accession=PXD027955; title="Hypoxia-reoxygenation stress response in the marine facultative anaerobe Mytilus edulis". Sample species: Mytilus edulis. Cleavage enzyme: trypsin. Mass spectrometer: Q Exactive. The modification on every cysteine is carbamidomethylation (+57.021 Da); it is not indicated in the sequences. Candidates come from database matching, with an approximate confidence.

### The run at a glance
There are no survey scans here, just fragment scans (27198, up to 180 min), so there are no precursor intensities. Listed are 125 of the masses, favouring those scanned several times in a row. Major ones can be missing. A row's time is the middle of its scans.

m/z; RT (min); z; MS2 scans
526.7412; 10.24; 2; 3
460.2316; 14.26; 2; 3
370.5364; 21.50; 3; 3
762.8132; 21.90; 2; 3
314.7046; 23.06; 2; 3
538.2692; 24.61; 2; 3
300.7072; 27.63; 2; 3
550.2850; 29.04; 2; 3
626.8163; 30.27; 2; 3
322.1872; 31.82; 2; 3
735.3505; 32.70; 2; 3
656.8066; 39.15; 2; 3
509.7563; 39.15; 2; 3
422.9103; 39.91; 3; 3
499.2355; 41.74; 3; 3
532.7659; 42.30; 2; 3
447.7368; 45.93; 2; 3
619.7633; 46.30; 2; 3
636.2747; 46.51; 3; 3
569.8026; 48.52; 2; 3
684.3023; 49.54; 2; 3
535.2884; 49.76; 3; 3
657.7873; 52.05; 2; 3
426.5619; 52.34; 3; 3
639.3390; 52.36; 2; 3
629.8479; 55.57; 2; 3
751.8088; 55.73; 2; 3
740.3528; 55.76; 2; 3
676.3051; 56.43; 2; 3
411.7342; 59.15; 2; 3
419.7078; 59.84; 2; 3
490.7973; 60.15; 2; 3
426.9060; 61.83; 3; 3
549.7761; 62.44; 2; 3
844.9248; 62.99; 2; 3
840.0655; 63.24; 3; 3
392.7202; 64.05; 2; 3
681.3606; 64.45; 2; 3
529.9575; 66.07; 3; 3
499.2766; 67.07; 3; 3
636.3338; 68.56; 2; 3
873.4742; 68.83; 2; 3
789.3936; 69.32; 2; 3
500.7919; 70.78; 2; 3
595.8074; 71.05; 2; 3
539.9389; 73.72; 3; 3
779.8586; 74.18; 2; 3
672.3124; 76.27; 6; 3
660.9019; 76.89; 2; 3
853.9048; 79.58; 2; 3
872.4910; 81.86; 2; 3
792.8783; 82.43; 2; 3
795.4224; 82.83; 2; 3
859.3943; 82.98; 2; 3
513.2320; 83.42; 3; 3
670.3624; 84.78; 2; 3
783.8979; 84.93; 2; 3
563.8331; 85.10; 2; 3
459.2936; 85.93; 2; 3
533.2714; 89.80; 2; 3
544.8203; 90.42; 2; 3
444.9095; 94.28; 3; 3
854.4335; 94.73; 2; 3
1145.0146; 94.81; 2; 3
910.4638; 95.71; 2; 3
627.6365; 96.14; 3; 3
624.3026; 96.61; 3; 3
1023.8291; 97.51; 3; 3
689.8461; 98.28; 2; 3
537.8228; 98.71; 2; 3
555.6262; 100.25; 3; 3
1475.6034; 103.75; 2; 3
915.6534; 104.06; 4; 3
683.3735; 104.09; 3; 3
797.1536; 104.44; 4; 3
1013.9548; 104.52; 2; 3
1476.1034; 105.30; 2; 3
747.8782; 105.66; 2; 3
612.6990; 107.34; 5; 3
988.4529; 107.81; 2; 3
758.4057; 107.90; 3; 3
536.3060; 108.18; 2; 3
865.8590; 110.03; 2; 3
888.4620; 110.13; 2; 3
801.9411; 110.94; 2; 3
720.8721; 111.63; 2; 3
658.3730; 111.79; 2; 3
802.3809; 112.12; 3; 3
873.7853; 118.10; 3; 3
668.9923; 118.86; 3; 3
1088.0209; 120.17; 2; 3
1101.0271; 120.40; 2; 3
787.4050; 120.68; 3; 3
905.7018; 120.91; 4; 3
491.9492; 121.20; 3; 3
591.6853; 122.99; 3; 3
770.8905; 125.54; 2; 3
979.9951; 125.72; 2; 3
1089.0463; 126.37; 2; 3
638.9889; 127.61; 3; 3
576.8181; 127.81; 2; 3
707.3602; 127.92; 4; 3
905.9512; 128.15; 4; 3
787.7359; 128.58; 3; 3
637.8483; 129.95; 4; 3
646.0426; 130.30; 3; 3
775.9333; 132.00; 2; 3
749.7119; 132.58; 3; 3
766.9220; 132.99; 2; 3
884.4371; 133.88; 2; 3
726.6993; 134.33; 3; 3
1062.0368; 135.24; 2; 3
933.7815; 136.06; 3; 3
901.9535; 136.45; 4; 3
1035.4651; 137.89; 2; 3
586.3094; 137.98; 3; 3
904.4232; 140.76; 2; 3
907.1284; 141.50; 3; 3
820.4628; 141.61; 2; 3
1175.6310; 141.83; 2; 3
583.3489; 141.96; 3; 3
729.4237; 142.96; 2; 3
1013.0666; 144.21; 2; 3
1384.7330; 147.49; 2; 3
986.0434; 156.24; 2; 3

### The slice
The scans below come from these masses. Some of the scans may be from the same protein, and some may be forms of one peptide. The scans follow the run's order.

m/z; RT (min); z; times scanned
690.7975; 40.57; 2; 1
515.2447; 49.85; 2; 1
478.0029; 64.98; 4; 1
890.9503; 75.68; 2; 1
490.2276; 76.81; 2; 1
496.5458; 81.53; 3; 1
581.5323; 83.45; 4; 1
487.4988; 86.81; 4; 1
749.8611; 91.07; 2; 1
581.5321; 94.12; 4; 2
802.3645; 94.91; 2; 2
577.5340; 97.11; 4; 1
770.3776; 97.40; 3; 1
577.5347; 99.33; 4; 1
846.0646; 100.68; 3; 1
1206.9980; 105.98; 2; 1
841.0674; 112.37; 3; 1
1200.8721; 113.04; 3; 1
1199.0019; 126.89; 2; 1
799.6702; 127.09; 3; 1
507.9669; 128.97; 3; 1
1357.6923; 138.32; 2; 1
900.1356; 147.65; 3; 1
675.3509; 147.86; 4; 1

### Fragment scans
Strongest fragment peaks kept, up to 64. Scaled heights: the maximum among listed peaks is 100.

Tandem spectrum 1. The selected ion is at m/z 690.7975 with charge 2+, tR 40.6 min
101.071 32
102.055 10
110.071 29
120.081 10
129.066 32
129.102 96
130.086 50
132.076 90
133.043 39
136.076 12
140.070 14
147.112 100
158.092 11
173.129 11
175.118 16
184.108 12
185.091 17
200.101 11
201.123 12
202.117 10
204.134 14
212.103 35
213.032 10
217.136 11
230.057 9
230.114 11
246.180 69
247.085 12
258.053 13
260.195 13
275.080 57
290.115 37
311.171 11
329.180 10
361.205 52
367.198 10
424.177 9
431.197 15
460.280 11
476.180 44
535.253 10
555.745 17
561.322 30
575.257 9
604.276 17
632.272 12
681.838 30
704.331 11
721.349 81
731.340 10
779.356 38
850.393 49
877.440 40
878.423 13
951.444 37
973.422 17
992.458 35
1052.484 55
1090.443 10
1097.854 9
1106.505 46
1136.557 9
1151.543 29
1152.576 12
Peptide matches:
#1 NCNDGVCTVDVK (confidence 99%)
Source protein: NFKB1 (MEDL_41332, A0A8S3T4T5)
Marked peaks:
- y1-H2O, 129.102
- y1-NH3, 130.086
- imm. C(cam), 133.043
- y1, 147.112
- y2, 246.180
- a2, 247.085
- b2-NH3, 258.053
- b2, 275.080
- y3, 361.205
- y4, 460.280
- internal-CTVD, 476.180
- y5, 561.322
- y6-NH3, 704.331
- y6, 721.349
- y8, 877.440
- y9, 992.458
- y10, 1106.505

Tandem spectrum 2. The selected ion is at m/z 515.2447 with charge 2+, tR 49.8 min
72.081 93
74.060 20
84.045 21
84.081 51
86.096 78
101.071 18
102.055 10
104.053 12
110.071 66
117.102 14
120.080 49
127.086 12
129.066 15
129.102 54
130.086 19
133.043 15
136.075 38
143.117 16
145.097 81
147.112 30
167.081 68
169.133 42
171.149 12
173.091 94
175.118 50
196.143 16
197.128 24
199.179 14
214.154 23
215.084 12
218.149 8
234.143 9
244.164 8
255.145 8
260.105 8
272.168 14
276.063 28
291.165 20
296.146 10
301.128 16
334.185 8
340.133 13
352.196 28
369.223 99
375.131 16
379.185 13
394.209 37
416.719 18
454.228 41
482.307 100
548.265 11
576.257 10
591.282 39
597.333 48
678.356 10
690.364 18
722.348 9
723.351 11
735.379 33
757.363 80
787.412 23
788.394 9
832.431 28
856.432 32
Peptide matches:
#1 [-17.0265]-QMPVHYGSK (confidence 99%)
Source protein: 2-oxoisovalerate dehydrogenase subunit alpha (MEDL_18244, A0A8S3R720)
Marked peaks:
- imm. V, 72.081
- a1, 84.045
- imm. K-NH3, 84.081
- imm. Q, 101.071
- imm. M, 104.053
- imm. H, 110.071
- y1-H2O, 129.102
- y1-NH3, 130.086
- imm. Y, 136.075
- y1, 147.112
- a2, 215.084
- y2, 234.143
- y3, 291.165
- y5++, 296.146
- internal-PVH, 334.185
- b3, 340.133
- y7++, 394.209
- y4, 454.228
- a5, 548.265
- b5, 576.257
- y5, 591.282
- y6, 690.364
- y7, 787.412

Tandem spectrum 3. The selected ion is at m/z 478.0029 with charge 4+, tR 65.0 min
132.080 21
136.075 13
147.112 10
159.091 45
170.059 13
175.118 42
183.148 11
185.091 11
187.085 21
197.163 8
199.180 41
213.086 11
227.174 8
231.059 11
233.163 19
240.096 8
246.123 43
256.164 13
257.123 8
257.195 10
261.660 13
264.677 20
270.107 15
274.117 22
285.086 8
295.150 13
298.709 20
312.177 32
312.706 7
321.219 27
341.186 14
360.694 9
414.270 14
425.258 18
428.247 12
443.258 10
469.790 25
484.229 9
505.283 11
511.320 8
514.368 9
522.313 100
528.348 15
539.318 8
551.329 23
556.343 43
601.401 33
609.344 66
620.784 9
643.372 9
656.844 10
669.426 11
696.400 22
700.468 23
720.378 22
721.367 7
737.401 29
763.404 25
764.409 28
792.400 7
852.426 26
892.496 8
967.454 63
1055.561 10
Peptide matches:
#1 KKGEILSWDDQSPIHR (confidence 99%)
Source protein: 2-oxoisovalerate dehydrogenase subunit alpha (MEDL_18244, A0A8S3R720)
Marked peaks:
- imm. W, 159.091
- y1, 175.118
- internal-SP, 185.091
- internal-IL-CO, 199.180
- internal-IL, 227.174
- internal-DD, 231.059
- internal-SW-CO, 246.123
- b2, 257.195
- y4++, 261.660
- internal-SW, 274.117
- y2-NH3, 295.150
- y2, 312.177
- y6-NH3++, 360.694
- y3, 425.258
- internal-KGEI, 428.247
- b4, 443.258
- y8++, 484.229
- y4-NH3, 505.283
- y4, 522.313
- a5, 528.348
- b5-NH3, 539.318
- b5, 556.343
- y5, 609.344
- y10++, 620.784
- b6, 669.426
- y6-NH3, 720.378
- y6, 737.401
- y7, 852.426
- y8, 967.454

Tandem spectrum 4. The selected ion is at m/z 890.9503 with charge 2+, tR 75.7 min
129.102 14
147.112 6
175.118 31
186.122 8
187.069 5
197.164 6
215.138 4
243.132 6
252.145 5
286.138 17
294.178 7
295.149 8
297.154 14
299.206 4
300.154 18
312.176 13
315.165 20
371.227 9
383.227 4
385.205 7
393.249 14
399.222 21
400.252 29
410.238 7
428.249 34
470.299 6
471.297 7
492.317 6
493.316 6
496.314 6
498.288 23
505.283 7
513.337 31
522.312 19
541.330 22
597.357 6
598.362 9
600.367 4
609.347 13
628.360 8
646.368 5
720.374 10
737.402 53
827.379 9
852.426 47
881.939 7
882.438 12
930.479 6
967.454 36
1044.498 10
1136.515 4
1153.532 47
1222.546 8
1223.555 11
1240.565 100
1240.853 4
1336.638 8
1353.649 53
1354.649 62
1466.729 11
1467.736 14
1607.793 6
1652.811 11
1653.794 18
Relative to scan 3, this peptide measures about 128.10 Da lighter. The peaks in common include scan 3's y1, y2, y4, y5, y6, y7 and y8. Shifted by that mass: that scan's b4 to 315.165 (b3 here), b5 to 428.249 (b4 here), b6 to 541.330 (b5 here).
Peptide matches:
#1 KGEILSWDDQSPIHR (confidence 99%)
Source protein: 2-oxoisovalerate dehydrogenase subunit alpha (MEDL_18244, A0A8S3R720)
Marked peaks:
- y1, 175.118
- b2, 186.122
- internal-GE, 187.069
- internal-EI-CO, 215.138
- internal-EI, 243.132
- y2-NH3, 295.149
- b3-H2O, 297.154
- internal-GEI, 300.154
- y2, 312.176
- b3, 315.165
- a4, 400.252
- b4-H2O, 410.238
- b4, 428.249
- y4-NH3, 505.283
- a5, 513.337
- y4, 522.312
- b5, 541.330
- a6, 600.367
- y5, 609.347
- b6, 628.360
- y6-NH3, 720.374
- y6, 737.402
- y7, 852.426
- precursor-H2O++, 881.939
- precursor-NH3++, 882.438
- y8, 967.454
- b9, 1044.498
- y9-NH3, 1136.515
- y9, 1153.532
- y10-H2O, 1222.546
- y10-H2O 13C, 1223.555
- y10, 1240.565
- y11, 1353.649
- y11 13C, 1354.649
- y12, 1466.729
- y12 13C, 1467.736

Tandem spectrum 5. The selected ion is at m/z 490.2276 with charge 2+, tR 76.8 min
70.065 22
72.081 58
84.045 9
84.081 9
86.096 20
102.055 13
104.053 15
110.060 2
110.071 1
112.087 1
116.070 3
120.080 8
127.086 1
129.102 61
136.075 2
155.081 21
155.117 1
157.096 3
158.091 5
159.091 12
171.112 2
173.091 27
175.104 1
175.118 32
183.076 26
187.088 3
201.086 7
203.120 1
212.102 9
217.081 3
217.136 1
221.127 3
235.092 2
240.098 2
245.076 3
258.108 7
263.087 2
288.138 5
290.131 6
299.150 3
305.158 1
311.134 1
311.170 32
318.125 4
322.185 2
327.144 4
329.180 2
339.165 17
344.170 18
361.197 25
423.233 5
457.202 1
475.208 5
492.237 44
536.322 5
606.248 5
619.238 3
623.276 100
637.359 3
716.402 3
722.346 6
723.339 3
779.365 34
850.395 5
Peptide matches:
#1 EAGVMMWR (confidence 99%)
Source protein: 2-oxoisovalerate dehydrogenase subunit alpha (MEDL_18244, A0A8S3R720)
Marked peaks:
- imm. V, 72.081
- imm. E-H2O, 84.045
- a1, 102.055
- imm. M, 104.053
- imm. R-NH3, 112.087
- internal-GV-CO, 129.102
- internal-GV, 157.096
- y1-NH3, 158.091
- imm. W, 159.091
- a2, 173.091
- y1, 175.118
- b2-H2O, 183.076
- b2, 201.086
- internal-MM-CO, 235.092
- b3-H2O, 240.098
- b3, 258.108
- internal-MM, 263.087
- internal-GVM, 288.138
- internal-MW-CO, 290.131
- internal-MW, 318.125
- b4-H2O, 339.165
- y2-NH3, 344.170
- y2, 361.197
- y3-NH3, 475.208
- y3, 492.237
- y4-NH3, 606.248
- y4, 623.276
- y5, 722.346
- y6, 779.365
- y7, 850.395

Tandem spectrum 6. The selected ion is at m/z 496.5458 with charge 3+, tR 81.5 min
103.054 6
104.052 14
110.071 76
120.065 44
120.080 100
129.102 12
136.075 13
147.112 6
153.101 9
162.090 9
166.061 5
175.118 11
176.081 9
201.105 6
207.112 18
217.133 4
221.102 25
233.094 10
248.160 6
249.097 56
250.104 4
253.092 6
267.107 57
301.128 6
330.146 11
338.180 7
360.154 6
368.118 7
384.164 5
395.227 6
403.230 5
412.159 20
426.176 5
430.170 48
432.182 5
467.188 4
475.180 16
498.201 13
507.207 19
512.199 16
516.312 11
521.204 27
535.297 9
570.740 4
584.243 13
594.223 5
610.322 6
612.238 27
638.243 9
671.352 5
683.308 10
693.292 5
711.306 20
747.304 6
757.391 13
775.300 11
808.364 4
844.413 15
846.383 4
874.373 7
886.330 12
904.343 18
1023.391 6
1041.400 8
Peptide matches:
#1 EHYPFDDHVPMT (confidence 99%)
Source protein: 2-oxoisovalerate dehydrogenase subunit alpha (MEDL_18244, A0A8S3R720)
Marked peaks:
- imm. M, 104.052
- imm. H, 110.071
- y1, 120.065
- imm. F, 120.080
- imm. Y, 136.075
- y2-H2O, 233.094
- b2-H2O, 249.097
- internal-DH, 253.092
- b2, 267.107
- internal-HY, 301.128
- y3-H2O, 330.146
- internal-PFD, 360.154
- internal-DDH, 368.118
- b3-H2O, 412.159
- b3, 430.170
- internal-DDHV, 467.188
- internal-PFDD, 475.180
- b8-H2O++, 512.199
- b8++, 521.204
- b9++, 570.740
- internal-PFDDH, 612.238
- internal-PFDDHV, 711.306
- b7-H2O, 886.330
- b7, 904.343
- b8-H2O, 1023.391
- b8, 1041.400

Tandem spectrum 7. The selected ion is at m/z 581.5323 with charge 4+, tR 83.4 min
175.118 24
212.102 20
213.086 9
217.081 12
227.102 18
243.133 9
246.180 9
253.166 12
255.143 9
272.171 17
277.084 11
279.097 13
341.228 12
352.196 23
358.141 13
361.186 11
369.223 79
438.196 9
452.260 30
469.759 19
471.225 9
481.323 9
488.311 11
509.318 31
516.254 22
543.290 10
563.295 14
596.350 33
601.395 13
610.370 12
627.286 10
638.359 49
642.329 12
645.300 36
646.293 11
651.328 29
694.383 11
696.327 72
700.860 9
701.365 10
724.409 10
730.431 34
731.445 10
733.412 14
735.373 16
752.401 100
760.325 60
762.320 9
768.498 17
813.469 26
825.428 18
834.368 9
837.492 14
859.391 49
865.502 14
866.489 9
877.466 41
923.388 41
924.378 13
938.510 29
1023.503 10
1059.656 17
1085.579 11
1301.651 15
Peptide matches:
#1 KKPNPEMLFTDVYDEM[+15.9949]PPR (confidence 99%)
Source protein: 2-oxoisovalerate dehydrogenase subunit alpha (MEDL_18244, A0A8S3R720)
Marked peaks:
- y1, 175.118
- y2-NH3, 255.143
- y2, 272.171
- y3-NH3, 352.196
- internal-PEM, 358.141
- y3, 369.223
- internal-PNPE, 438.196
- y4-CH4SO, 452.260
- b8++, 469.759
- internal-PEML, 471.225
- y4, 516.254
- b9++, 543.290
- y5-H2O, 627.286
- b11-H2O++, 642.329
- y5, 645.300
- b11++, 651.328
- b6, 694.383
- y6-CH4SO, 696.327
- b12++, 700.860
- b12++ 13C, 701.365
- y6, 760.325
- b7, 825.428
- y7-CH4SO, 859.391
- y7, 923.388
- b8, 938.510
- b9, 1085.579
- b11, 1301.651
Further peaks fit a co-eluting peptide: LRAPAENIM[+15.9949]ELELVK, charge 3, m/z 581.32; its peaks: y2 246.180, b3 341.228, b5 509.318, b6 638.359, y6 730.431, b7 752.401, y7 877.466

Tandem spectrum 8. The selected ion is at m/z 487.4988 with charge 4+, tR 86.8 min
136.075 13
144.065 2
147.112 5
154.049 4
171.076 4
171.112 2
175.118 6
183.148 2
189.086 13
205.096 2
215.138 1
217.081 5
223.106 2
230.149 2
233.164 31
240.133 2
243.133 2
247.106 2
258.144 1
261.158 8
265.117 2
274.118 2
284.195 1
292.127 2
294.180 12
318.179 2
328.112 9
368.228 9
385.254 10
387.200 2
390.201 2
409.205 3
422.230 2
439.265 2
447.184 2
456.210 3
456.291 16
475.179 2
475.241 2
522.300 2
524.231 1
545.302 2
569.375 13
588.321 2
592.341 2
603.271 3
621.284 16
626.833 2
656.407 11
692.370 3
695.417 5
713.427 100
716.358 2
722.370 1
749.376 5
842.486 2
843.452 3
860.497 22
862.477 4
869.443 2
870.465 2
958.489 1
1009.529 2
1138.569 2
Peptide matches:
#1 SEYSTKLEFIKPDDFK (confidence 99%)
Source protein: 2-oxoisovalerate dehydrogenase subunit alpha (MEDL_18244, A0A8S3R720)
Marked peaks:
- imm. Y, 136.075
- y1, 147.112
- a2, 189.086
- b2, 217.081
- y2, 294.180
- internal-PDD, 328.112
- internal-LEF, 390.201
- y3, 409.205
- internal-PDDF, 475.179
- y4, 524.231
- y5-H2O, 603.271
- y5, 621.284
- y6, 749.376
- y8, 1009.529
- y9, 1138.569
Further peaks fit a co-eluting peptide: LFGSLAPLR, charge 2, m/z 487.29; its peaks: y1 175.118, b2 261.158, b3 318.179, y3 385.254, y4 456.291, y5 569.375, y6 656.407, y7 713.427, y8 860.497

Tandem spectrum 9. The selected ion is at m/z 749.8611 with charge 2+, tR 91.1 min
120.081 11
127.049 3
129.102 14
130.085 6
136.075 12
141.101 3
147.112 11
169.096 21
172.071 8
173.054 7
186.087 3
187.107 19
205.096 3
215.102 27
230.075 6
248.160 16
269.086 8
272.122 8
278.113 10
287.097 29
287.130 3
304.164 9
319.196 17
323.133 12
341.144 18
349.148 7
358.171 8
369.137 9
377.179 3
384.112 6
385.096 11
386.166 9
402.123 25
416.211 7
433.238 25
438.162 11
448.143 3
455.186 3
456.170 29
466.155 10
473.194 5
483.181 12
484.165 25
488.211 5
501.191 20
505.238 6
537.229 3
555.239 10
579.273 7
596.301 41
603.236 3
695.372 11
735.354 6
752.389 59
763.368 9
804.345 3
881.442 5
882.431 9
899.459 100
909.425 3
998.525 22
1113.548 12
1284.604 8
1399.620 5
Peptide matches:
#1 VDGNDVFGVYNATK (confidence 99%)
Source protein: 2-oxoisovalerate dehydrogenase subunit alpha (MEDL_18244, A0A8S3R720)
Marked peaks:
- imm. F, 120.081
- y1-H2O, 129.102
- y1-NH3, 130.085
- imm. Y, 136.075
- y1, 147.112
- internal-GN, 172.071
- internal-DG, 173.054
- internal-NA, 186.087
- a2, 187.107
- internal-FG, 205.096
- b2, 215.102
- internal-ND, 230.075
- y2, 248.160
- b3, 272.122
- internal-YN, 278.113
- internal-DGN, 287.097
- internal-VFG, 304.164
- y3, 319.196
- internal-YNA, 349.148
- a4, 358.171
- b4-NH3, 369.137
- internal-VYN, 377.179
- b4, 386.166
- internal-DGND, 402.123
- y4-NH3, 416.211
- y4, 433.238
- a5, 473.194
- b5-H2O, 483.181
- b5-NH3, 484.165
- b5, 501.191
- y5-NH3, 579.273
- y5, 596.301
- y6, 695.372
- y7, 752.389
- b8, 804.345
- y8-H2O, 881.442
- y8-NH3, 882.431
- y8, 899.459
- y9, 998.525
- y10, 1113.548
- y12, 1284.604

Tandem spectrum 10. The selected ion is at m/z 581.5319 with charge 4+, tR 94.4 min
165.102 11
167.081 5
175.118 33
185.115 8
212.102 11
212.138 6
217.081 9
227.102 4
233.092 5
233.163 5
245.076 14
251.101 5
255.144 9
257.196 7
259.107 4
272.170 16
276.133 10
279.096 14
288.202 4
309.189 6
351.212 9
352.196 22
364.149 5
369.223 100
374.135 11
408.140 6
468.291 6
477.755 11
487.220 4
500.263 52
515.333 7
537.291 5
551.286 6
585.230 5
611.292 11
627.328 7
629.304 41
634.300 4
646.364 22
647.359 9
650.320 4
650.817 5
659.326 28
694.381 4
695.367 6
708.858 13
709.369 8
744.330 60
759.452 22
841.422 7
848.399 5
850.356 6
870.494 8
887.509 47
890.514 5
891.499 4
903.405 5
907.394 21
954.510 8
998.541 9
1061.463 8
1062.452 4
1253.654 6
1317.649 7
The same precursor as scan 7, but 11 min later. A modification may sit on another residue here, which would move the fragments between the two sites. Shared peaks include scan 7's b6, y1, y2 and y3.
Peptide matches:
#1 KKPNPEM[+15.9949]LFTDVYDEMPPR (confidence 99%)
Source protein: 2-oxoisovalerate dehydrogenase subunit alpha (MEDL_18244, A0A8S3R720)
Marked peaks:
- y1, 175.118
- y3++, 185.115
- internal-PN, 212.102
- internal-TD, 217.081
- internal-PE, 227.102
- internal-DE, 245.076
- internal-YD-CO, 251.101
- y2-NH3, 255.144
- b2, 257.196
- y2, 272.170
- internal-YD, 279.096
- y3-H2O, 351.212
- y3-NH3, 352.196
- internal-FTD, 364.149
- y3, 369.223
- internal-PEM[+15.9949], 374.135
- internal-YDE, 408.140
- b4, 468.291
- b8++, 477.755
- internal-PEM[+15.9949]L, 487.220
- y4, 500.263
- b9++, 551.286
- internal-PNPEM[+15.9949], 585.230
- y5-H2O, 611.292
- y5, 629.304
- b11-H2O++, 650.320
- b11-NH3++, 650.817
- b11++, 659.326
- b6, 694.381
- b12++, 708.858
- y6, 744.330
- b7, 841.422
- y7, 907.394
- b8, 954.510
- b11-CH4SO, 1253.654
- b11, 1317.649

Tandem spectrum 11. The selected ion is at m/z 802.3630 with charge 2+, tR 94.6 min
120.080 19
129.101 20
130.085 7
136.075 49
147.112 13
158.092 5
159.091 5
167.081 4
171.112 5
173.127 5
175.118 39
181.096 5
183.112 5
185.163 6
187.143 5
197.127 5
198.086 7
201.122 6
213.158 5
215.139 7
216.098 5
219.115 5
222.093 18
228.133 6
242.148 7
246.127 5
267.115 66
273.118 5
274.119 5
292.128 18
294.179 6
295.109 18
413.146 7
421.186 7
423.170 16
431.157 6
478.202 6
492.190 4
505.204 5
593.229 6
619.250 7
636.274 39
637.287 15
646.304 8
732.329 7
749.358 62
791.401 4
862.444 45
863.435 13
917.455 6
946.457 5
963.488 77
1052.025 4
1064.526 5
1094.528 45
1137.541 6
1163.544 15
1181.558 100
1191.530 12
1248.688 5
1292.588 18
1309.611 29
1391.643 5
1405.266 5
Peptide matches:
#1 MYQSMTLLNTMDR (confidence 99%)
Source protein: 2-oxoisovalerate dehydrogenase subunit alpha (MEDL_18244, A0A8S3R720)
Marked peaks:
- imm. Y, 136.075
- y1-NH3, 158.092
- y1, 175.118
- internal-TL-CO, 187.143
- internal-TL-H2O, 197.127
- internal-QS-H2O, 198.086
- internal-TL, 215.139
- internal-QS, 216.098
- internal-LN, 228.133
- a2, 267.115
- y2-NH3, 273.118
- internal-YQ, 292.128
- b2, 295.109
- y3, 421.186
- b3, 423.170
- b4-H2O, 492.190
- y4-NH3, 505.204
- y5-NH3, 619.250
- y5, 636.274
- y11-H2O++, 646.304
- y6-NH3, 732.329
- y6, 749.358
- y7, 862.444
- y8-NH3, 946.457
- y8, 963.488
- y9, 1094.528
- y10-H2O, 1163.544
- y10, 1181.558
- y11-NH3, 1292.588
- y11, 1309.611

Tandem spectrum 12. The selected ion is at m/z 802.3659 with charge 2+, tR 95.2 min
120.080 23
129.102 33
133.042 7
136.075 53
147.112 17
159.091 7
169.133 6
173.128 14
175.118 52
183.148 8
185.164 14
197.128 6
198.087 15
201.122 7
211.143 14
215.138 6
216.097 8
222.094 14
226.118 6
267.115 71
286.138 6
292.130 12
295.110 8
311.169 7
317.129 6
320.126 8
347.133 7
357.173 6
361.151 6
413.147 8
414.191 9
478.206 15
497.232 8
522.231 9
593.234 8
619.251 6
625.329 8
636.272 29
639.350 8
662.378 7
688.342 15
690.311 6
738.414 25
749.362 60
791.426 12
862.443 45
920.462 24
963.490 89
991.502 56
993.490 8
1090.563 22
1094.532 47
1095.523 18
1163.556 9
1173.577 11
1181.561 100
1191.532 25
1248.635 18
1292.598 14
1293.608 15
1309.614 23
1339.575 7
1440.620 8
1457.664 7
Same precursor as scan 11. Shared peaks include scan 11's y1, y5, y6, y7, y8, y9, y10 and y11.
Peptide matches:
#1 MYQSMTLLNTMDR (confidence 99%)
Source protein: 2-oxoisovalerate dehydrogenase subunit alpha (MEDL_18244, A0A8S3R720)
Marked peaks:
- imm. Y, 136.075
- y1, 175.118
- internal-TL-H2O, 197.128
- internal-QS-H2O, 198.087
- internal-TL, 215.138
- internal-QS, 216.097
- a2, 267.115
- internal-YQ, 292.130
- b2, 295.110
- internal-SMT, 320.126
- y4, 522.231
- y5-NH3, 619.251
- y5, 636.272
- y6, 749.362
- y7, 862.443
- y8, 963.490
- y9, 1094.532
- y10-H2O, 1163.556
- y10, 1181.561
- y11-NH3, 1292.598
- y11-NH3 13C, 1293.608
- y11, 1309.614
Further peaks fit a co-eluting peptide: LGDAGTVAEETLSSVR, charge 2, m/z 802.91; its peaks: b3 286.138, b4 357.173, y6 662.378, y7 791.426, y8 920.462, y9 991.502, y10 1090.563, y12 1248.635

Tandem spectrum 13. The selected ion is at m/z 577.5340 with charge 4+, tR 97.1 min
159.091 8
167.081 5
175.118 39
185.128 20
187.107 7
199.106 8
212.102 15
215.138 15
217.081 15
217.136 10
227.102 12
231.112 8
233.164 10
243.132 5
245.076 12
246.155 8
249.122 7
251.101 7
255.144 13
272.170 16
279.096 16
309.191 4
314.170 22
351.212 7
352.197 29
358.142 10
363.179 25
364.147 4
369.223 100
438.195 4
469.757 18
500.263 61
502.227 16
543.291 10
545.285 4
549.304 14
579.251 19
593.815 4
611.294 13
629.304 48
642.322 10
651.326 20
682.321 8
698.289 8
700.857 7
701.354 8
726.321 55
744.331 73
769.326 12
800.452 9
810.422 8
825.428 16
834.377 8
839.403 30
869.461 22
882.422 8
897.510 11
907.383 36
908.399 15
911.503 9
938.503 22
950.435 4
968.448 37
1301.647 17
Against scan 10, the neutral mass is about 15.99 Da lighter. The peaks in common include that scan's y1, y2, y3, y4, y5 and y6. Shifted by that mass, divided by the ion's charge: scan 10's b7 to 825.428, b8 to 938.503, b8++ to 469.757, b9++ to 543.291, b11 to 1301.647.
Peptide matches:
#1 KKPNPEMLFTDVYDEMPPR (confidence 99%)
Source protein: 2-oxoisovalerate dehydrogenase subunit alpha (MEDL_18244, A0A8S3R720)
Marked peaks:
- y1, 175.118
- internal-PE-CO, 199.106
- internal-PN, 212.102
- internal-TD, 217.081
- internal-PE, 227.102
- internal-FT-H2O, 231.112
- internal-DE, 245.076
- internal-FT, 249.122
- internal-YD-CO, 251.101
- y2-NH3, 255.144
- y2, 272.170
- internal-YD, 279.096
- y3-H2O, 351.212
- y3-NH3, 352.197
- internal-PEM, 358.142
- internal-FTD, 364.147
- y3, 369.223
- internal-PNPE, 438.195
- b8++, 469.757
- y4, 500.263
- b9++, 543.291
- b10++, 593.815
- y5-H2O, 611.294
- y5, 629.304
- b11-H2O++, 642.322
- b11++, 651.326
- internal-PNPEML, 682.321
- b12++, 700.857
- b12++ 13C, 701.354
- y6-H2O, 726.321
- y6, 744.331
- b7, 825.428
- b8, 938.503
- b11, 1301.647

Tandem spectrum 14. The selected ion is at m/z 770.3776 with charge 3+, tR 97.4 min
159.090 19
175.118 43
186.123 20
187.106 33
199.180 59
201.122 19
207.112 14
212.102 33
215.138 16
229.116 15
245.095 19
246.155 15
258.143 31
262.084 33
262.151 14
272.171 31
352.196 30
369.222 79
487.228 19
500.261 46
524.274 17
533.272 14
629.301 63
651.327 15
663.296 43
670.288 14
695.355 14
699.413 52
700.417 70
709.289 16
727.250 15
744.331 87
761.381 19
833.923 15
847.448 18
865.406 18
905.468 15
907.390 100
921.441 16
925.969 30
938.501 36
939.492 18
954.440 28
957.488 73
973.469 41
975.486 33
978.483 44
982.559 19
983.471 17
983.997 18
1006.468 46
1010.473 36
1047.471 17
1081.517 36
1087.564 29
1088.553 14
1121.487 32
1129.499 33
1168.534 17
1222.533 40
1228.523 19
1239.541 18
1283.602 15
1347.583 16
Peptide matches:
#1 KKPNPEMLFTDVYDEMPPR selected as M+2 (confidence 98%)
Source protein: 2-oxoisovalerate dehydrogenase subunit alpha (MEDL_18244, A0A8S3R720)
Marked peaks:
- y1, 175.118
- y2, 272.171
- y3-NH3, 352.196
- y3, 369.222
- y4, 500.261
- y5, 629.301
- b11++, 651.327
- y6, 744.331
- y7, 907.390
- b8, 938.501
- y8, 1006.468
- y9, 1121.487
- y10, 1222.533

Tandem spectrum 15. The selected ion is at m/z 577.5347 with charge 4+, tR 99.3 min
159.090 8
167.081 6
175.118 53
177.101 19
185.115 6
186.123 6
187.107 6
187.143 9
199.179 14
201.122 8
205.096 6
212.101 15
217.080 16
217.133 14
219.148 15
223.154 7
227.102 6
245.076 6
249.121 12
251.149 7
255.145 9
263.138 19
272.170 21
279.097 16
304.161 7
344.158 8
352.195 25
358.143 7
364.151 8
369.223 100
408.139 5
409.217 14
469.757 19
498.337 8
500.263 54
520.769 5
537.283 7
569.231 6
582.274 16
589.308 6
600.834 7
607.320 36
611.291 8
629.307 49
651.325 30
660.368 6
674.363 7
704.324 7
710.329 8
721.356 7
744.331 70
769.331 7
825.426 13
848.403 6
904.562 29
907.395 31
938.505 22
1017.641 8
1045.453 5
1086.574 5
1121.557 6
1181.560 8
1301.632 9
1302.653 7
The same precursor as scan 13, but 2 min later. The peaks in common include scan 13's b8++, b11++, y1, y2, y3, y4, y5 and y6.
Peptide matches:
#1 KKPNPEMLFTDVYDEMPPR (confidence 99%)
Source protein: 2-oxoisovalerate dehydrogenase subunit alpha (MEDL_18244, A0A8S3R720)
Marked peaks:
- y1, 175.118
- y3++, 185.115
- internal-PN, 212.101
- internal-TD, 217.080
- internal-PE, 227.102
- internal-DE, 245.076
- internal-FT, 249.121
- y2-NH3, 255.145
- internal-VY, 263.138
- y2, 272.170
- internal-YD, 279.097
- y3-NH3, 352.195
- internal-PEM, 358.143
- internal-FTD, 364.151
- y3, 369.223
- internal-YDE, 408.139
- b8++, 469.757
- y4, 500.263
- y5-H2O, 611.291
- y5, 629.307
- b11++, 651.325
- y6, 744.331
- b7, 825.426
- y7, 907.395
- b8, 938.505

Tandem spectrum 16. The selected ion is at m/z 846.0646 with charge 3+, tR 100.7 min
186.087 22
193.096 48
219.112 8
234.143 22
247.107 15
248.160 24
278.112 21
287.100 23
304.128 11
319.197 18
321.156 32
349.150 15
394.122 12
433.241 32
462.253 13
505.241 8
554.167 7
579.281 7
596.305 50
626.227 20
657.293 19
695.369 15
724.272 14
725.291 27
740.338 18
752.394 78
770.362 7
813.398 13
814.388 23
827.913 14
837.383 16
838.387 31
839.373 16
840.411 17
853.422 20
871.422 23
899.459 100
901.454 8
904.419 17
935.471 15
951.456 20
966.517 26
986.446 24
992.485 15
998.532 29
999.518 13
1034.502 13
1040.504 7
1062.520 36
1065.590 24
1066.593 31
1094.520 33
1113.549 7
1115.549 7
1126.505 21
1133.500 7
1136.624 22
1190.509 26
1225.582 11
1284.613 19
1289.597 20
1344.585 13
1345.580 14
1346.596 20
Compared with scan 9, the neutral mass is about 1037.46 Da heavier. The peaks in common include that scan's y4, y5, y6, y7, y8, y9, y10 and y12.
Peptide matches:
#1 GAGYGM[+15.9949]DTIRVDGNDVFGVYNATK (confidence 99%)
Source protein: 2-oxoisovalerate dehydrogenase subunit alpha (MEDL_18244, A0A8S3R720)
Marked peaks:
- b3, 186.087
- y2, 248.160
- internal-GYG, 278.112
- internal-DGN, 287.100
- y3, 319.197
- a4, 321.156
- b4, 349.150
- y4, 433.241
- y5-NH3, 579.281
- y5, 596.305
- y6, 695.369
- y7, 752.394
- y15++, 827.913
- y8, 899.459
- y18++, 992.485
- y9, 998.532
- y20-CH4SO++, 1062.520
- y20++, 1094.520
- y10, 1113.549
- y12, 1284.613

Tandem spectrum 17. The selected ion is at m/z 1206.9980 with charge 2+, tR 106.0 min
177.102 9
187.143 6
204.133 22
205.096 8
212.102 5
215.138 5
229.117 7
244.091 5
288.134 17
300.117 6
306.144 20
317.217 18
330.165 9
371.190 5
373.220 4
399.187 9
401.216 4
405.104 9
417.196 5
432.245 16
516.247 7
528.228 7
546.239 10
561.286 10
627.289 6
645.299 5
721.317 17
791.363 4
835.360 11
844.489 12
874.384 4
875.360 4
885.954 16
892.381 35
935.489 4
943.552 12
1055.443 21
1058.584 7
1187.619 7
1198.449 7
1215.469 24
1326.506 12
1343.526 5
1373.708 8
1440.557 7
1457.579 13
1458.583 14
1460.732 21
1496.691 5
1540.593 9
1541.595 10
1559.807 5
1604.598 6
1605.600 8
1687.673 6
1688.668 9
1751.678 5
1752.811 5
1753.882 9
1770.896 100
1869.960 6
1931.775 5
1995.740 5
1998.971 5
Peptide matches:
#1 GFTLDQFM[+15.9949]NQCYGNCEDLGK (confidence 99%)
Source protein: 2-oxoisovalerate dehydrogenase subunit alpha (MEDL_18244, A0A8S3R720)
Marked peaks:
- a2, 177.102
- internal-TL-CO, 187.143
- y2, 204.133
- b2, 205.096
- internal-TL, 215.138
- internal-LD, 229.117
- internal-DQ, 244.091
- b3-H2O, 288.134
- b3, 306.144
- y3, 317.217
- internal-TLD, 330.165
- b4-H2O, 401.216
- internal-CED, 405.104
- y4, 432.245
- b5-H2O, 516.247
- y5, 561.286
- y6, 721.317
- b7-H2O, 791.363
- y7, 835.360
- y8-NH3, 875.360
- y8, 892.381
- y9, 1055.443
- y10-NH3, 1198.449
- y10, 1215.469
- y11-NH3, 1326.506
- y11, 1343.526
- y12-NH3, 1440.557
- y12, 1457.579
- y12 13C, 1458.583
- y13, 1604.598
- y13 13C, 1605.600
- y14-CH4SO, 1687.673
- y14-CH4SO 13C, 1688.668
- y14, 1751.678

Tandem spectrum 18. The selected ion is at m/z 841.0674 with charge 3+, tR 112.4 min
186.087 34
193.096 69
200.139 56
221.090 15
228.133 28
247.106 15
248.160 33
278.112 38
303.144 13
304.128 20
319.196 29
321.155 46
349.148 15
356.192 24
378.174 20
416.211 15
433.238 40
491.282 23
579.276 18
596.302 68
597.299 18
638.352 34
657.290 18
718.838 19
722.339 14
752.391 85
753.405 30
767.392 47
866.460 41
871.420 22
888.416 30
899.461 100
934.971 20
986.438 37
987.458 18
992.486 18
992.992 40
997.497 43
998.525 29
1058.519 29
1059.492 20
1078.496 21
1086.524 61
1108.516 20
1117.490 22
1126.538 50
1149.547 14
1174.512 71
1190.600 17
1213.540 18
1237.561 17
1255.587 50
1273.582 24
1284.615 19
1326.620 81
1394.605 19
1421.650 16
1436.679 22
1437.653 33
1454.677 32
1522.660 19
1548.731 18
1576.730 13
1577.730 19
Peptide matches:
#1 GAGYGMDTIRVDGNDVFGVYNATK selected as M+1 (confidence 99%)
Source protein: 2-oxoisovalerate dehydrogenase subunit alpha (MEDL_18244, A0A8S3R720)
Marked peaks:
- b3, 186.087
- y2, 248.160
- internal-GYG, 278.112
- y3, 319.196
- a4, 321.155
- b4, 349.148
- y4-NH3, 416.211
- y4, 433.238
- y5-NH3, 579.276
- y5, 596.302
- y7, 752.391
- y8, 899.461
- y17++, 934.971
- y18++, 992.486
- y18++ 13C, 992.992
- y9, 998.525
- y20++, 1086.524
- y12, 1284.615
- b15, 1522.660

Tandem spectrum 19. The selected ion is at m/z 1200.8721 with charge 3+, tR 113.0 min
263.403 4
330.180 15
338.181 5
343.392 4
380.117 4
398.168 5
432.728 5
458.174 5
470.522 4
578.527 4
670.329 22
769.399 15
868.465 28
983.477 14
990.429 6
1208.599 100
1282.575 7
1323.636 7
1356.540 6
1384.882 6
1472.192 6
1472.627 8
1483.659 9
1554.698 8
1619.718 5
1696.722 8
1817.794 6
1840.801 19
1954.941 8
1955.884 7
Peptide matches:
#1 ISFYM[+15.9949]TNYGEEGTHIGSAAACDPQDVVFGQYR selected as M+1 (confidence 85%)
#2 none of these (confidence 15%)
Source protein: 2-oxoisovalerate dehydrogenase subunit alpha (MEDL_18244, A0A8S3R720)
Marked peaks:
- b3-H2O, 330.180
- y2, 338.181
- internal-SFY, 398.168
- internal-FYM[+15.9949], 458.174
- y5, 670.329
- y6, 769.399
- y7, 868.465
- y10, 1208.599
- y24++, 1282.575
- y11, 1323.636
- y12, 1483.659
- y13, 1554.698
- y17, 1840.801

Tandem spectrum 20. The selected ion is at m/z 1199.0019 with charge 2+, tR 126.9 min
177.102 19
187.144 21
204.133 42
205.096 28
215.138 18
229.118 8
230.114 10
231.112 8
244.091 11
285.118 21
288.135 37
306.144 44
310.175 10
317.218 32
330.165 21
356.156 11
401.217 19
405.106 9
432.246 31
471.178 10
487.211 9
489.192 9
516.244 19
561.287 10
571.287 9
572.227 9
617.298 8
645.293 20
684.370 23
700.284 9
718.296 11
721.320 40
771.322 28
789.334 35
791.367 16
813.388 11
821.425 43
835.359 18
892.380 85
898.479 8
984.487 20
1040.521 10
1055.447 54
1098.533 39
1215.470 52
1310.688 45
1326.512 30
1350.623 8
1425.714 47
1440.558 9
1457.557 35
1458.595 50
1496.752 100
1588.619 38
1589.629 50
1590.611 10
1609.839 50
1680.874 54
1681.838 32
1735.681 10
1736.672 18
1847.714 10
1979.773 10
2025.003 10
Relative to scan 17, the neutral mass is about 15.99 Da lighter. Recurring here: scan 17's y4, y5, y6, y7, y8, y9, y10 and y12. Shifted by that mass: that scan's y13 to 1588.619, y14 to 1735.681.
Peptide matches:
#1 GFTLDQFMNQCYGNCEDLGK (confidence 99%)
Source protein: 2-oxoisovalerate dehydrogenase subunit alpha (MEDL_18244, A0A8S3R720)
Marked peaks:
- a2, 177.102
- internal-TL-CO, 187.144
- y2, 204.133
- b2, 205.096
- internal-TL, 215.138
- internal-LD, 229.118
- internal-DQ, 244.091
- b3-H2O, 288.135
- b3, 306.144
- y3, 317.218
- internal-TLD, 330.165
- b4-H2O, 401.217
- internal-CED, 405.106
- y4, 432.246
- b5-H2O, 516.244
- y5, 561.287
- b6-NH3, 645.293
- y6, 721.320
- b7-H2O, 791.367
- y7, 835.359
- y8, 892.380
- y9, 1055.447
- y10, 1215.470
- y11-NH3, 1326.512
- y12-NH3, 1440.558
- y12, 1457.557
- y13, 1588.619
- y13 13C, 1589.629
- y14, 1735.681
- y14 13C, 1736.672

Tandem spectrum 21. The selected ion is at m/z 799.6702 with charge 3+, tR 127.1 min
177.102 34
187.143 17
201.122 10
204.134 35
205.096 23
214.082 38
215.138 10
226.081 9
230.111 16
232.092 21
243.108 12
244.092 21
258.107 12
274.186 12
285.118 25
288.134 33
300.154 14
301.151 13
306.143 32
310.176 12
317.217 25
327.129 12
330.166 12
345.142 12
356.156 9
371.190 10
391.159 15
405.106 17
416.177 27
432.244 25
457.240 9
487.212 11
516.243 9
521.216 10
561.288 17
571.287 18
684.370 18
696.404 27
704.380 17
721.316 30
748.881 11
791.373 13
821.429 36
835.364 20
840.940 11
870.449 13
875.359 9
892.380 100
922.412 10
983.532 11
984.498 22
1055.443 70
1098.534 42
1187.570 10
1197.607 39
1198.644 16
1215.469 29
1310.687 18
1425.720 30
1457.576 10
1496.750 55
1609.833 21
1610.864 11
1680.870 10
Same neutral mass as scan 20, in a different charge state and at about the same time. Recurring here: scan 20's y4, y5, y6, y7, y8, y9, y10 and y12.
Peptide matches:
#1 GFTLDQFMNQCYGNCEDLGK (confidence 99%)
Source protein: 2-oxoisovalerate dehydrogenase subunit alpha (MEDL_18244, A0A8S3R720)
Marked peaks:
- a2, 177.102
- y2, 204.134
- b2, 205.096
- b3-H2O, 288.134
- b3, 306.143
- y3, 317.217
- internal-TLD, 330.166
- internal-DQF, 391.159
- internal-CED, 405.106
- y4, 432.244
- b5-H2O, 516.243
- internal-QFMN, 521.216
- y5, 561.288
- y6, 721.316
- b7-H2O, 791.373
- y7, 835.364
- y8-NH3, 875.359
- y8, 892.380
- b8-H2O, 922.412
- y9, 1055.443
- y10, 1215.469
- y12, 1457.576
Further peaks fit a co-eluting peptide: SGSAADTQAIADIVNYHLNFYK, charge 3, m/z 800.06; its peaks: b3 232.092, y2 310.176, y3 457.240, y4 571.287, y5 684.370, y6 821.429, y8 1098.534, y9 1197.607, y10 1310.687, y11 1425.720, y12 1496.750, y13 1609.833, y14 1680.870

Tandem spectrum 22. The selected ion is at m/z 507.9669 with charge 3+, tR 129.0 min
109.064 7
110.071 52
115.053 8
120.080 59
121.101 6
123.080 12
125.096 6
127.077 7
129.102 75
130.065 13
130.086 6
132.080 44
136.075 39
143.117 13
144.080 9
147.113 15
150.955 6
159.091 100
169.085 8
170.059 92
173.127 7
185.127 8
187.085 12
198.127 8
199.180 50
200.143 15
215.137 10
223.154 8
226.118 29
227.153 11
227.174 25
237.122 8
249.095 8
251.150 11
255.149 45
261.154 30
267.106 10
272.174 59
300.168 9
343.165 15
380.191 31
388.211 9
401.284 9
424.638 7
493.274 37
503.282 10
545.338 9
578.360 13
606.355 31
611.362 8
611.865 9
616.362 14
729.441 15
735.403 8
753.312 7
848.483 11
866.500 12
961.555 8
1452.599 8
Peptide matches:
#1 WILLEHLIEINK selected as M+1 (confidence 50%)
#2 WILLEHLLEINK selected as M+1 (confidence 50%)
Source protein: COR domain-containing protein (MEDL_57410, A0A8S3UST5)
Marked peaks (first sequence):
- imm. H, 110.071
- y1-H2O, 129.102
- y1-NH3, 130.086
- y1, 147.113
- imm. W, 159.091
- y2, 261.154
- a2, 272.174
- b2, 300.168
- internal-LEH, 380.191
- internal-LLEH, 493.274
- y4, 503.282
- y10++, 611.362
- y10++ 13C, 611.865
- y5, 616.362
- y6, 729.441
- y7-H2O, 848.483
- y7, 866.500

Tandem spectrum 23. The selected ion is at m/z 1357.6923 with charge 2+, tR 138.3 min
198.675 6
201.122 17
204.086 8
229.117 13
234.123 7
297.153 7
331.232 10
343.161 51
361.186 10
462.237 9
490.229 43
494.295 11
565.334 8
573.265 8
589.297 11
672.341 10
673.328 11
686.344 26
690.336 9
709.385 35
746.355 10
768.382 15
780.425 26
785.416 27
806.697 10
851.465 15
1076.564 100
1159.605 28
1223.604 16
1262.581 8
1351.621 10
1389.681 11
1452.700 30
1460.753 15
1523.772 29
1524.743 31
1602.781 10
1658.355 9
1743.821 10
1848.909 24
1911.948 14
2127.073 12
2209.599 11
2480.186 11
Peptide matches:
#1 DLNFVTISSTLATQM[+15.9949]PQAAGSAYALK (confidence 99%)
Source protein: 2-oxoisovalerate dehydrogenase subunit alpha (MEDL_18244, A0A8S3R720)
Marked peaks:
- a2, 201.122
- b2, 229.117
- internal-PQA, 297.153
- y3, 331.232
- b3, 343.161
- internal-NFV, 361.186
- b4, 490.229
- y4, 494.295
- y5, 565.334
- b5, 589.297
- b6-H2O, 672.341
- b6-NH3, 673.328
- b6, 690.336
- y7, 709.385
- y8, 780.425
- b7-H2O, 785.416
- y9, 851.465
- y11, 1076.564
- y12-CH4SO, 1159.605
- y12, 1223.604
- y14, 1452.700
- y15, 1523.772
- y19, 1911.948

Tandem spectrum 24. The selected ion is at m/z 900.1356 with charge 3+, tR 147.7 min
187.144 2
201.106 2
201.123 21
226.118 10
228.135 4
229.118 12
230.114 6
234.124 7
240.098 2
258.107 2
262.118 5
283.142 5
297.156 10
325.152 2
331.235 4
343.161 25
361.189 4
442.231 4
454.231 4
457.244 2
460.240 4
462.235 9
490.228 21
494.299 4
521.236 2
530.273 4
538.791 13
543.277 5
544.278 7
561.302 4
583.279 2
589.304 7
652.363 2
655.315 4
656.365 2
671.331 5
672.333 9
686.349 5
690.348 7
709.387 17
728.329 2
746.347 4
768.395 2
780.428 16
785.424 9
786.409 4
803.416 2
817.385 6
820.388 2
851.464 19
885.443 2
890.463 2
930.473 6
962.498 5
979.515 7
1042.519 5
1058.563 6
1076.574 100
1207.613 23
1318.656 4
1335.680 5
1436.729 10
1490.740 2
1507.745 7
Relative to scan 23, the neutral mass is about 15.99 Da lighter. Shared peaks include scan 23's b5, b6, y3, y4, y7, y8, y9 and y11. Shifted by that mass: scan 23's y12 to 1207.613, y14 to 1436.729.
Peptide matches:
#1 DLNFVTISSTLATQMPQAAGSAYALK (confidence 90%)
Source protein: 2-oxoisovalerate dehydrogenase subunit alpha (MEDL_18244, A0A8S3R720)
Marked peaks:
- a2, 201.123
- internal-PQ, 226.118
- internal-LN, 228.135
- b2, 229.118
- internal-TQ, 230.114
- internal-NF-CO, 234.124
- internal-NF, 262.118
- internal-PQA, 297.156
- b3-H2O, 325.152
- y3, 331.235
- b3, 343.161
- internal-NFV, 361.189
- a4, 462.235
- b4, 490.228
- y4, 494.299
- y11-NH3++, 530.273
- y11++, 538.791
- a5, 561.302
- b5, 589.304
- y6, 652.363
- b6-H2O, 672.333
- b6, 690.348
- y7, 709.387
- y8, 780.428
- b7-H2O, 785.424
- b7-NH3, 786.409
- b7, 803.416
- y9, 851.464
- b8, 890.463
- y10-NH3, 962.498
- y10, 979.515
- y11-H2O, 1058.563
- y11, 1076.574
- y12, 1207.613
- y13-NH3, 1318.656
- y13, 1335.680
- y14, 1436.729
- y15-NH3, 1490.740
- y15, 1507.745

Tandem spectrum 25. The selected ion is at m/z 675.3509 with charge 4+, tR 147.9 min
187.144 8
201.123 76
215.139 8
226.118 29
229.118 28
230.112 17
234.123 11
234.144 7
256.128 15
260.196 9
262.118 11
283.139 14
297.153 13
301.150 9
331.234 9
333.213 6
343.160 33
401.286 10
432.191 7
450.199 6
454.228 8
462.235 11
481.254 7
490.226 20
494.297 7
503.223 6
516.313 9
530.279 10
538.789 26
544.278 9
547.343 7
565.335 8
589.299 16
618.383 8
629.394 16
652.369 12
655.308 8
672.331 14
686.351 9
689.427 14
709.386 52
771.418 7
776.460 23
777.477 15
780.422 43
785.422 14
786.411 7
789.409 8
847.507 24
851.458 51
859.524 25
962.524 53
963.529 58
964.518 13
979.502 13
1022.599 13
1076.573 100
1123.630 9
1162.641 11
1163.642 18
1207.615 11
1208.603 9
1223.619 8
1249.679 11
Same neutral mass as scan 24, at another charge and at about the same time. The peaks in common include that scan's y4, y6, y7, y8, y9, y11, y11++ and y12.
Peptide matches:
#1 DLNFVTISSTLATQMPQAAGSAYALK (confidence 99%)
Source protein: 2-oxoisovalerate dehydrogenase subunit alpha (MEDL_18244, A0A8S3R720)
Marked peaks:
- internal-TI-CO, 187.144
- a2, 201.123
- internal-TI, 215.139
- internal-PQ, 226.118
- b2, 229.118
- internal-TQ, 230.112
- internal-NF-CO, 234.123
- y2, 260.196
- internal-NF, 262.118
- internal-ATQ-H2O, 283.139
- internal-PQA, 297.153
- internal-ATQ, 301.150
- y3, 331.234
- b3, 343.160
- internal-ATQM, 432.191
- a4, 462.235
- y10-H2O++, 481.254
- b4, 490.226
- y4, 494.297
- y11-NH3++, 530.279
- y11++, 538.789
- y5, 565.335
- b5, 589.299
- y6, 652.369
- b6-H2O, 672.331
- y7, 709.386
- y8, 780.422
- b7-H2O, 785.422
- b7-NH3, 786.411
- y9, 851.458
- y11, 1076.573
- y12, 1207.615
Further peaks fit a co-eluting peptide: VSSIDAFLDLIR, charge 2, m/z 674.88; its peaks: y3 401.286, y4 516.313, y5 629.394, y6 776.460, y7 847.507, y8 962.524, y10 1162.641, y11 1249.679

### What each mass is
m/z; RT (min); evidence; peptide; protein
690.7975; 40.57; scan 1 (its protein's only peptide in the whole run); NCNDGVCTVDVK; NFKB1 (A0A8S3T4T5) (rests on one peptide)
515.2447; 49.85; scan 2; [-17.0265]-QMPVHYGSK; 2-oxoisovalerate dehydrogenase subunit alpha (A0A8S3R720)
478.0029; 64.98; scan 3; KKGEILSWDDQSPIHR; 2-oxoisovalerate dehydrogenase subunit alpha (A0A8S3R720)
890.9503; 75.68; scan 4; KGEILSWDDQSPIHR; 2-oxoisovalerate dehydrogenase subunit alpha (A0A8S3R720)
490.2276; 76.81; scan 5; EAGVMMWR; 2-oxoisovalerate dehydrogenase subunit alpha (A0A8S3R720)
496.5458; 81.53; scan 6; EHYPFDDHVPMT; 2-oxoisovalerate dehydrogenase subunit alpha (A0A8S3R720)
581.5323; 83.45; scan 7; KKPNPEMLFTDVYDEM[+15.9949]PPR; 2-oxoisovalerate dehydrogenase subunit alpha (A0A8S3R720)
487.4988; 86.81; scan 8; SEYSTKLEFIKPDDFK; 2-oxoisovalerate dehydrogenase subunit alpha (A0A8S3R720)
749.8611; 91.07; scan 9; VDGNDVFGVYNATK; 2-oxoisovalerate dehydrogenase subunit alpha (A0A8S3R720)
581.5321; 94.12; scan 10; KKPNPEM[+15.9949]LFTDVYDEMPPR; 2-oxoisovalerate dehydrogenase subunit alpha (A0A8S3R720)
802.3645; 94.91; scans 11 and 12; MYQSMTLLNTMDR; 2-oxoisovalerate dehydrogenase subunit alpha (A0A8S3R720)
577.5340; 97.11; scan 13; KKPNPEMLFTDVYDEMPPR; 2-oxoisovalerate dehydrogenase subunit alpha (A0A8S3R720)
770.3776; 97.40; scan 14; KKPNPEMLFTDVYDEMPPR selected as M+2; 2-oxoisovalerate dehydrogenase subunit alpha (A0A8S3R720)
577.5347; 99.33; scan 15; KKPNPEMLFTDVYDEMPPR; 2-oxoisovalerate dehydrogenase subunit alpha (A0A8S3R720)
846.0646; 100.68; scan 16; GAGYGM[+15.9949]DTIRVDGNDVFGVYNATK; 2-oxoisovalerate dehydrogenase subunit alpha (A0A8S3R720)
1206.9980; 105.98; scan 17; GFTLDQFM[+15.9949]NQCYGNCEDLGK; 2-oxoisovalerate dehydrogenase subunit alpha (A0A8S3R720)
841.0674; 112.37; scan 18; GAGYGMDTIRVDGNDVFGVYNATK selected as M+1; 2-oxoisovalerate dehydrogenase subunit alpha (A0A8S3R720)
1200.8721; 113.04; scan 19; ISFYM[+15.9949]TNYGEEGTHIGSAAACDPQDVVFGQYR selected as M+1; 2-oxoisovalerate dehydrogenase subunit alpha (A0A8S3R720)
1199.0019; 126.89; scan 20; GFTLDQFMNQCYGNCEDLGK; 2-oxoisovalerate dehydrogenase subunit alpha (A0A8S3R720)
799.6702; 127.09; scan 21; GFTLDQFMNQCYGNCEDLGK; 2-oxoisovalerate dehydrogenase subunit alpha (A0A8S3R720)
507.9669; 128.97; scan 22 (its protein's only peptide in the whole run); WILLEHLIEINK selected as M+1 (I or L uncertain); COR domain-containing protein (A0A8S3UST5) (rests on one peptide)
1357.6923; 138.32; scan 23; DLNFVTISSTLATQM[+15.9949]PQAAGSAYALK; 2-oxoisovalerate dehydrogenase subunit alpha (A0A8S3R720)
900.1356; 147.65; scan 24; DLNFVTISSTLATQMPQAAGSAYALK; 2-oxoisovalerate dehydrogenase subunit alpha (A0A8S3R720)
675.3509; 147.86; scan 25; DLNFVTISSTLATQMPQAAGSAYALK; 2-oxoisovalerate dehydrogenase subunit alpha (A0A8S3R720)

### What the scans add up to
- Scans 2, 3, 4, 5, 6, 7, 8, 9, 10, 11, 12, 13, 14, 15, 16, 17, 18, 19, 20, 21, 23, 24 and 25: 13 peptides of 2-oxoisovalerate dehydrogenase subunit alpha (MEDL_18244, A0A8S3R720). These scans cover residues 42-57, 88-100, 111-170, 173-207, 271-294, 330-345, 383-401 and 418-429 of its 429 residues.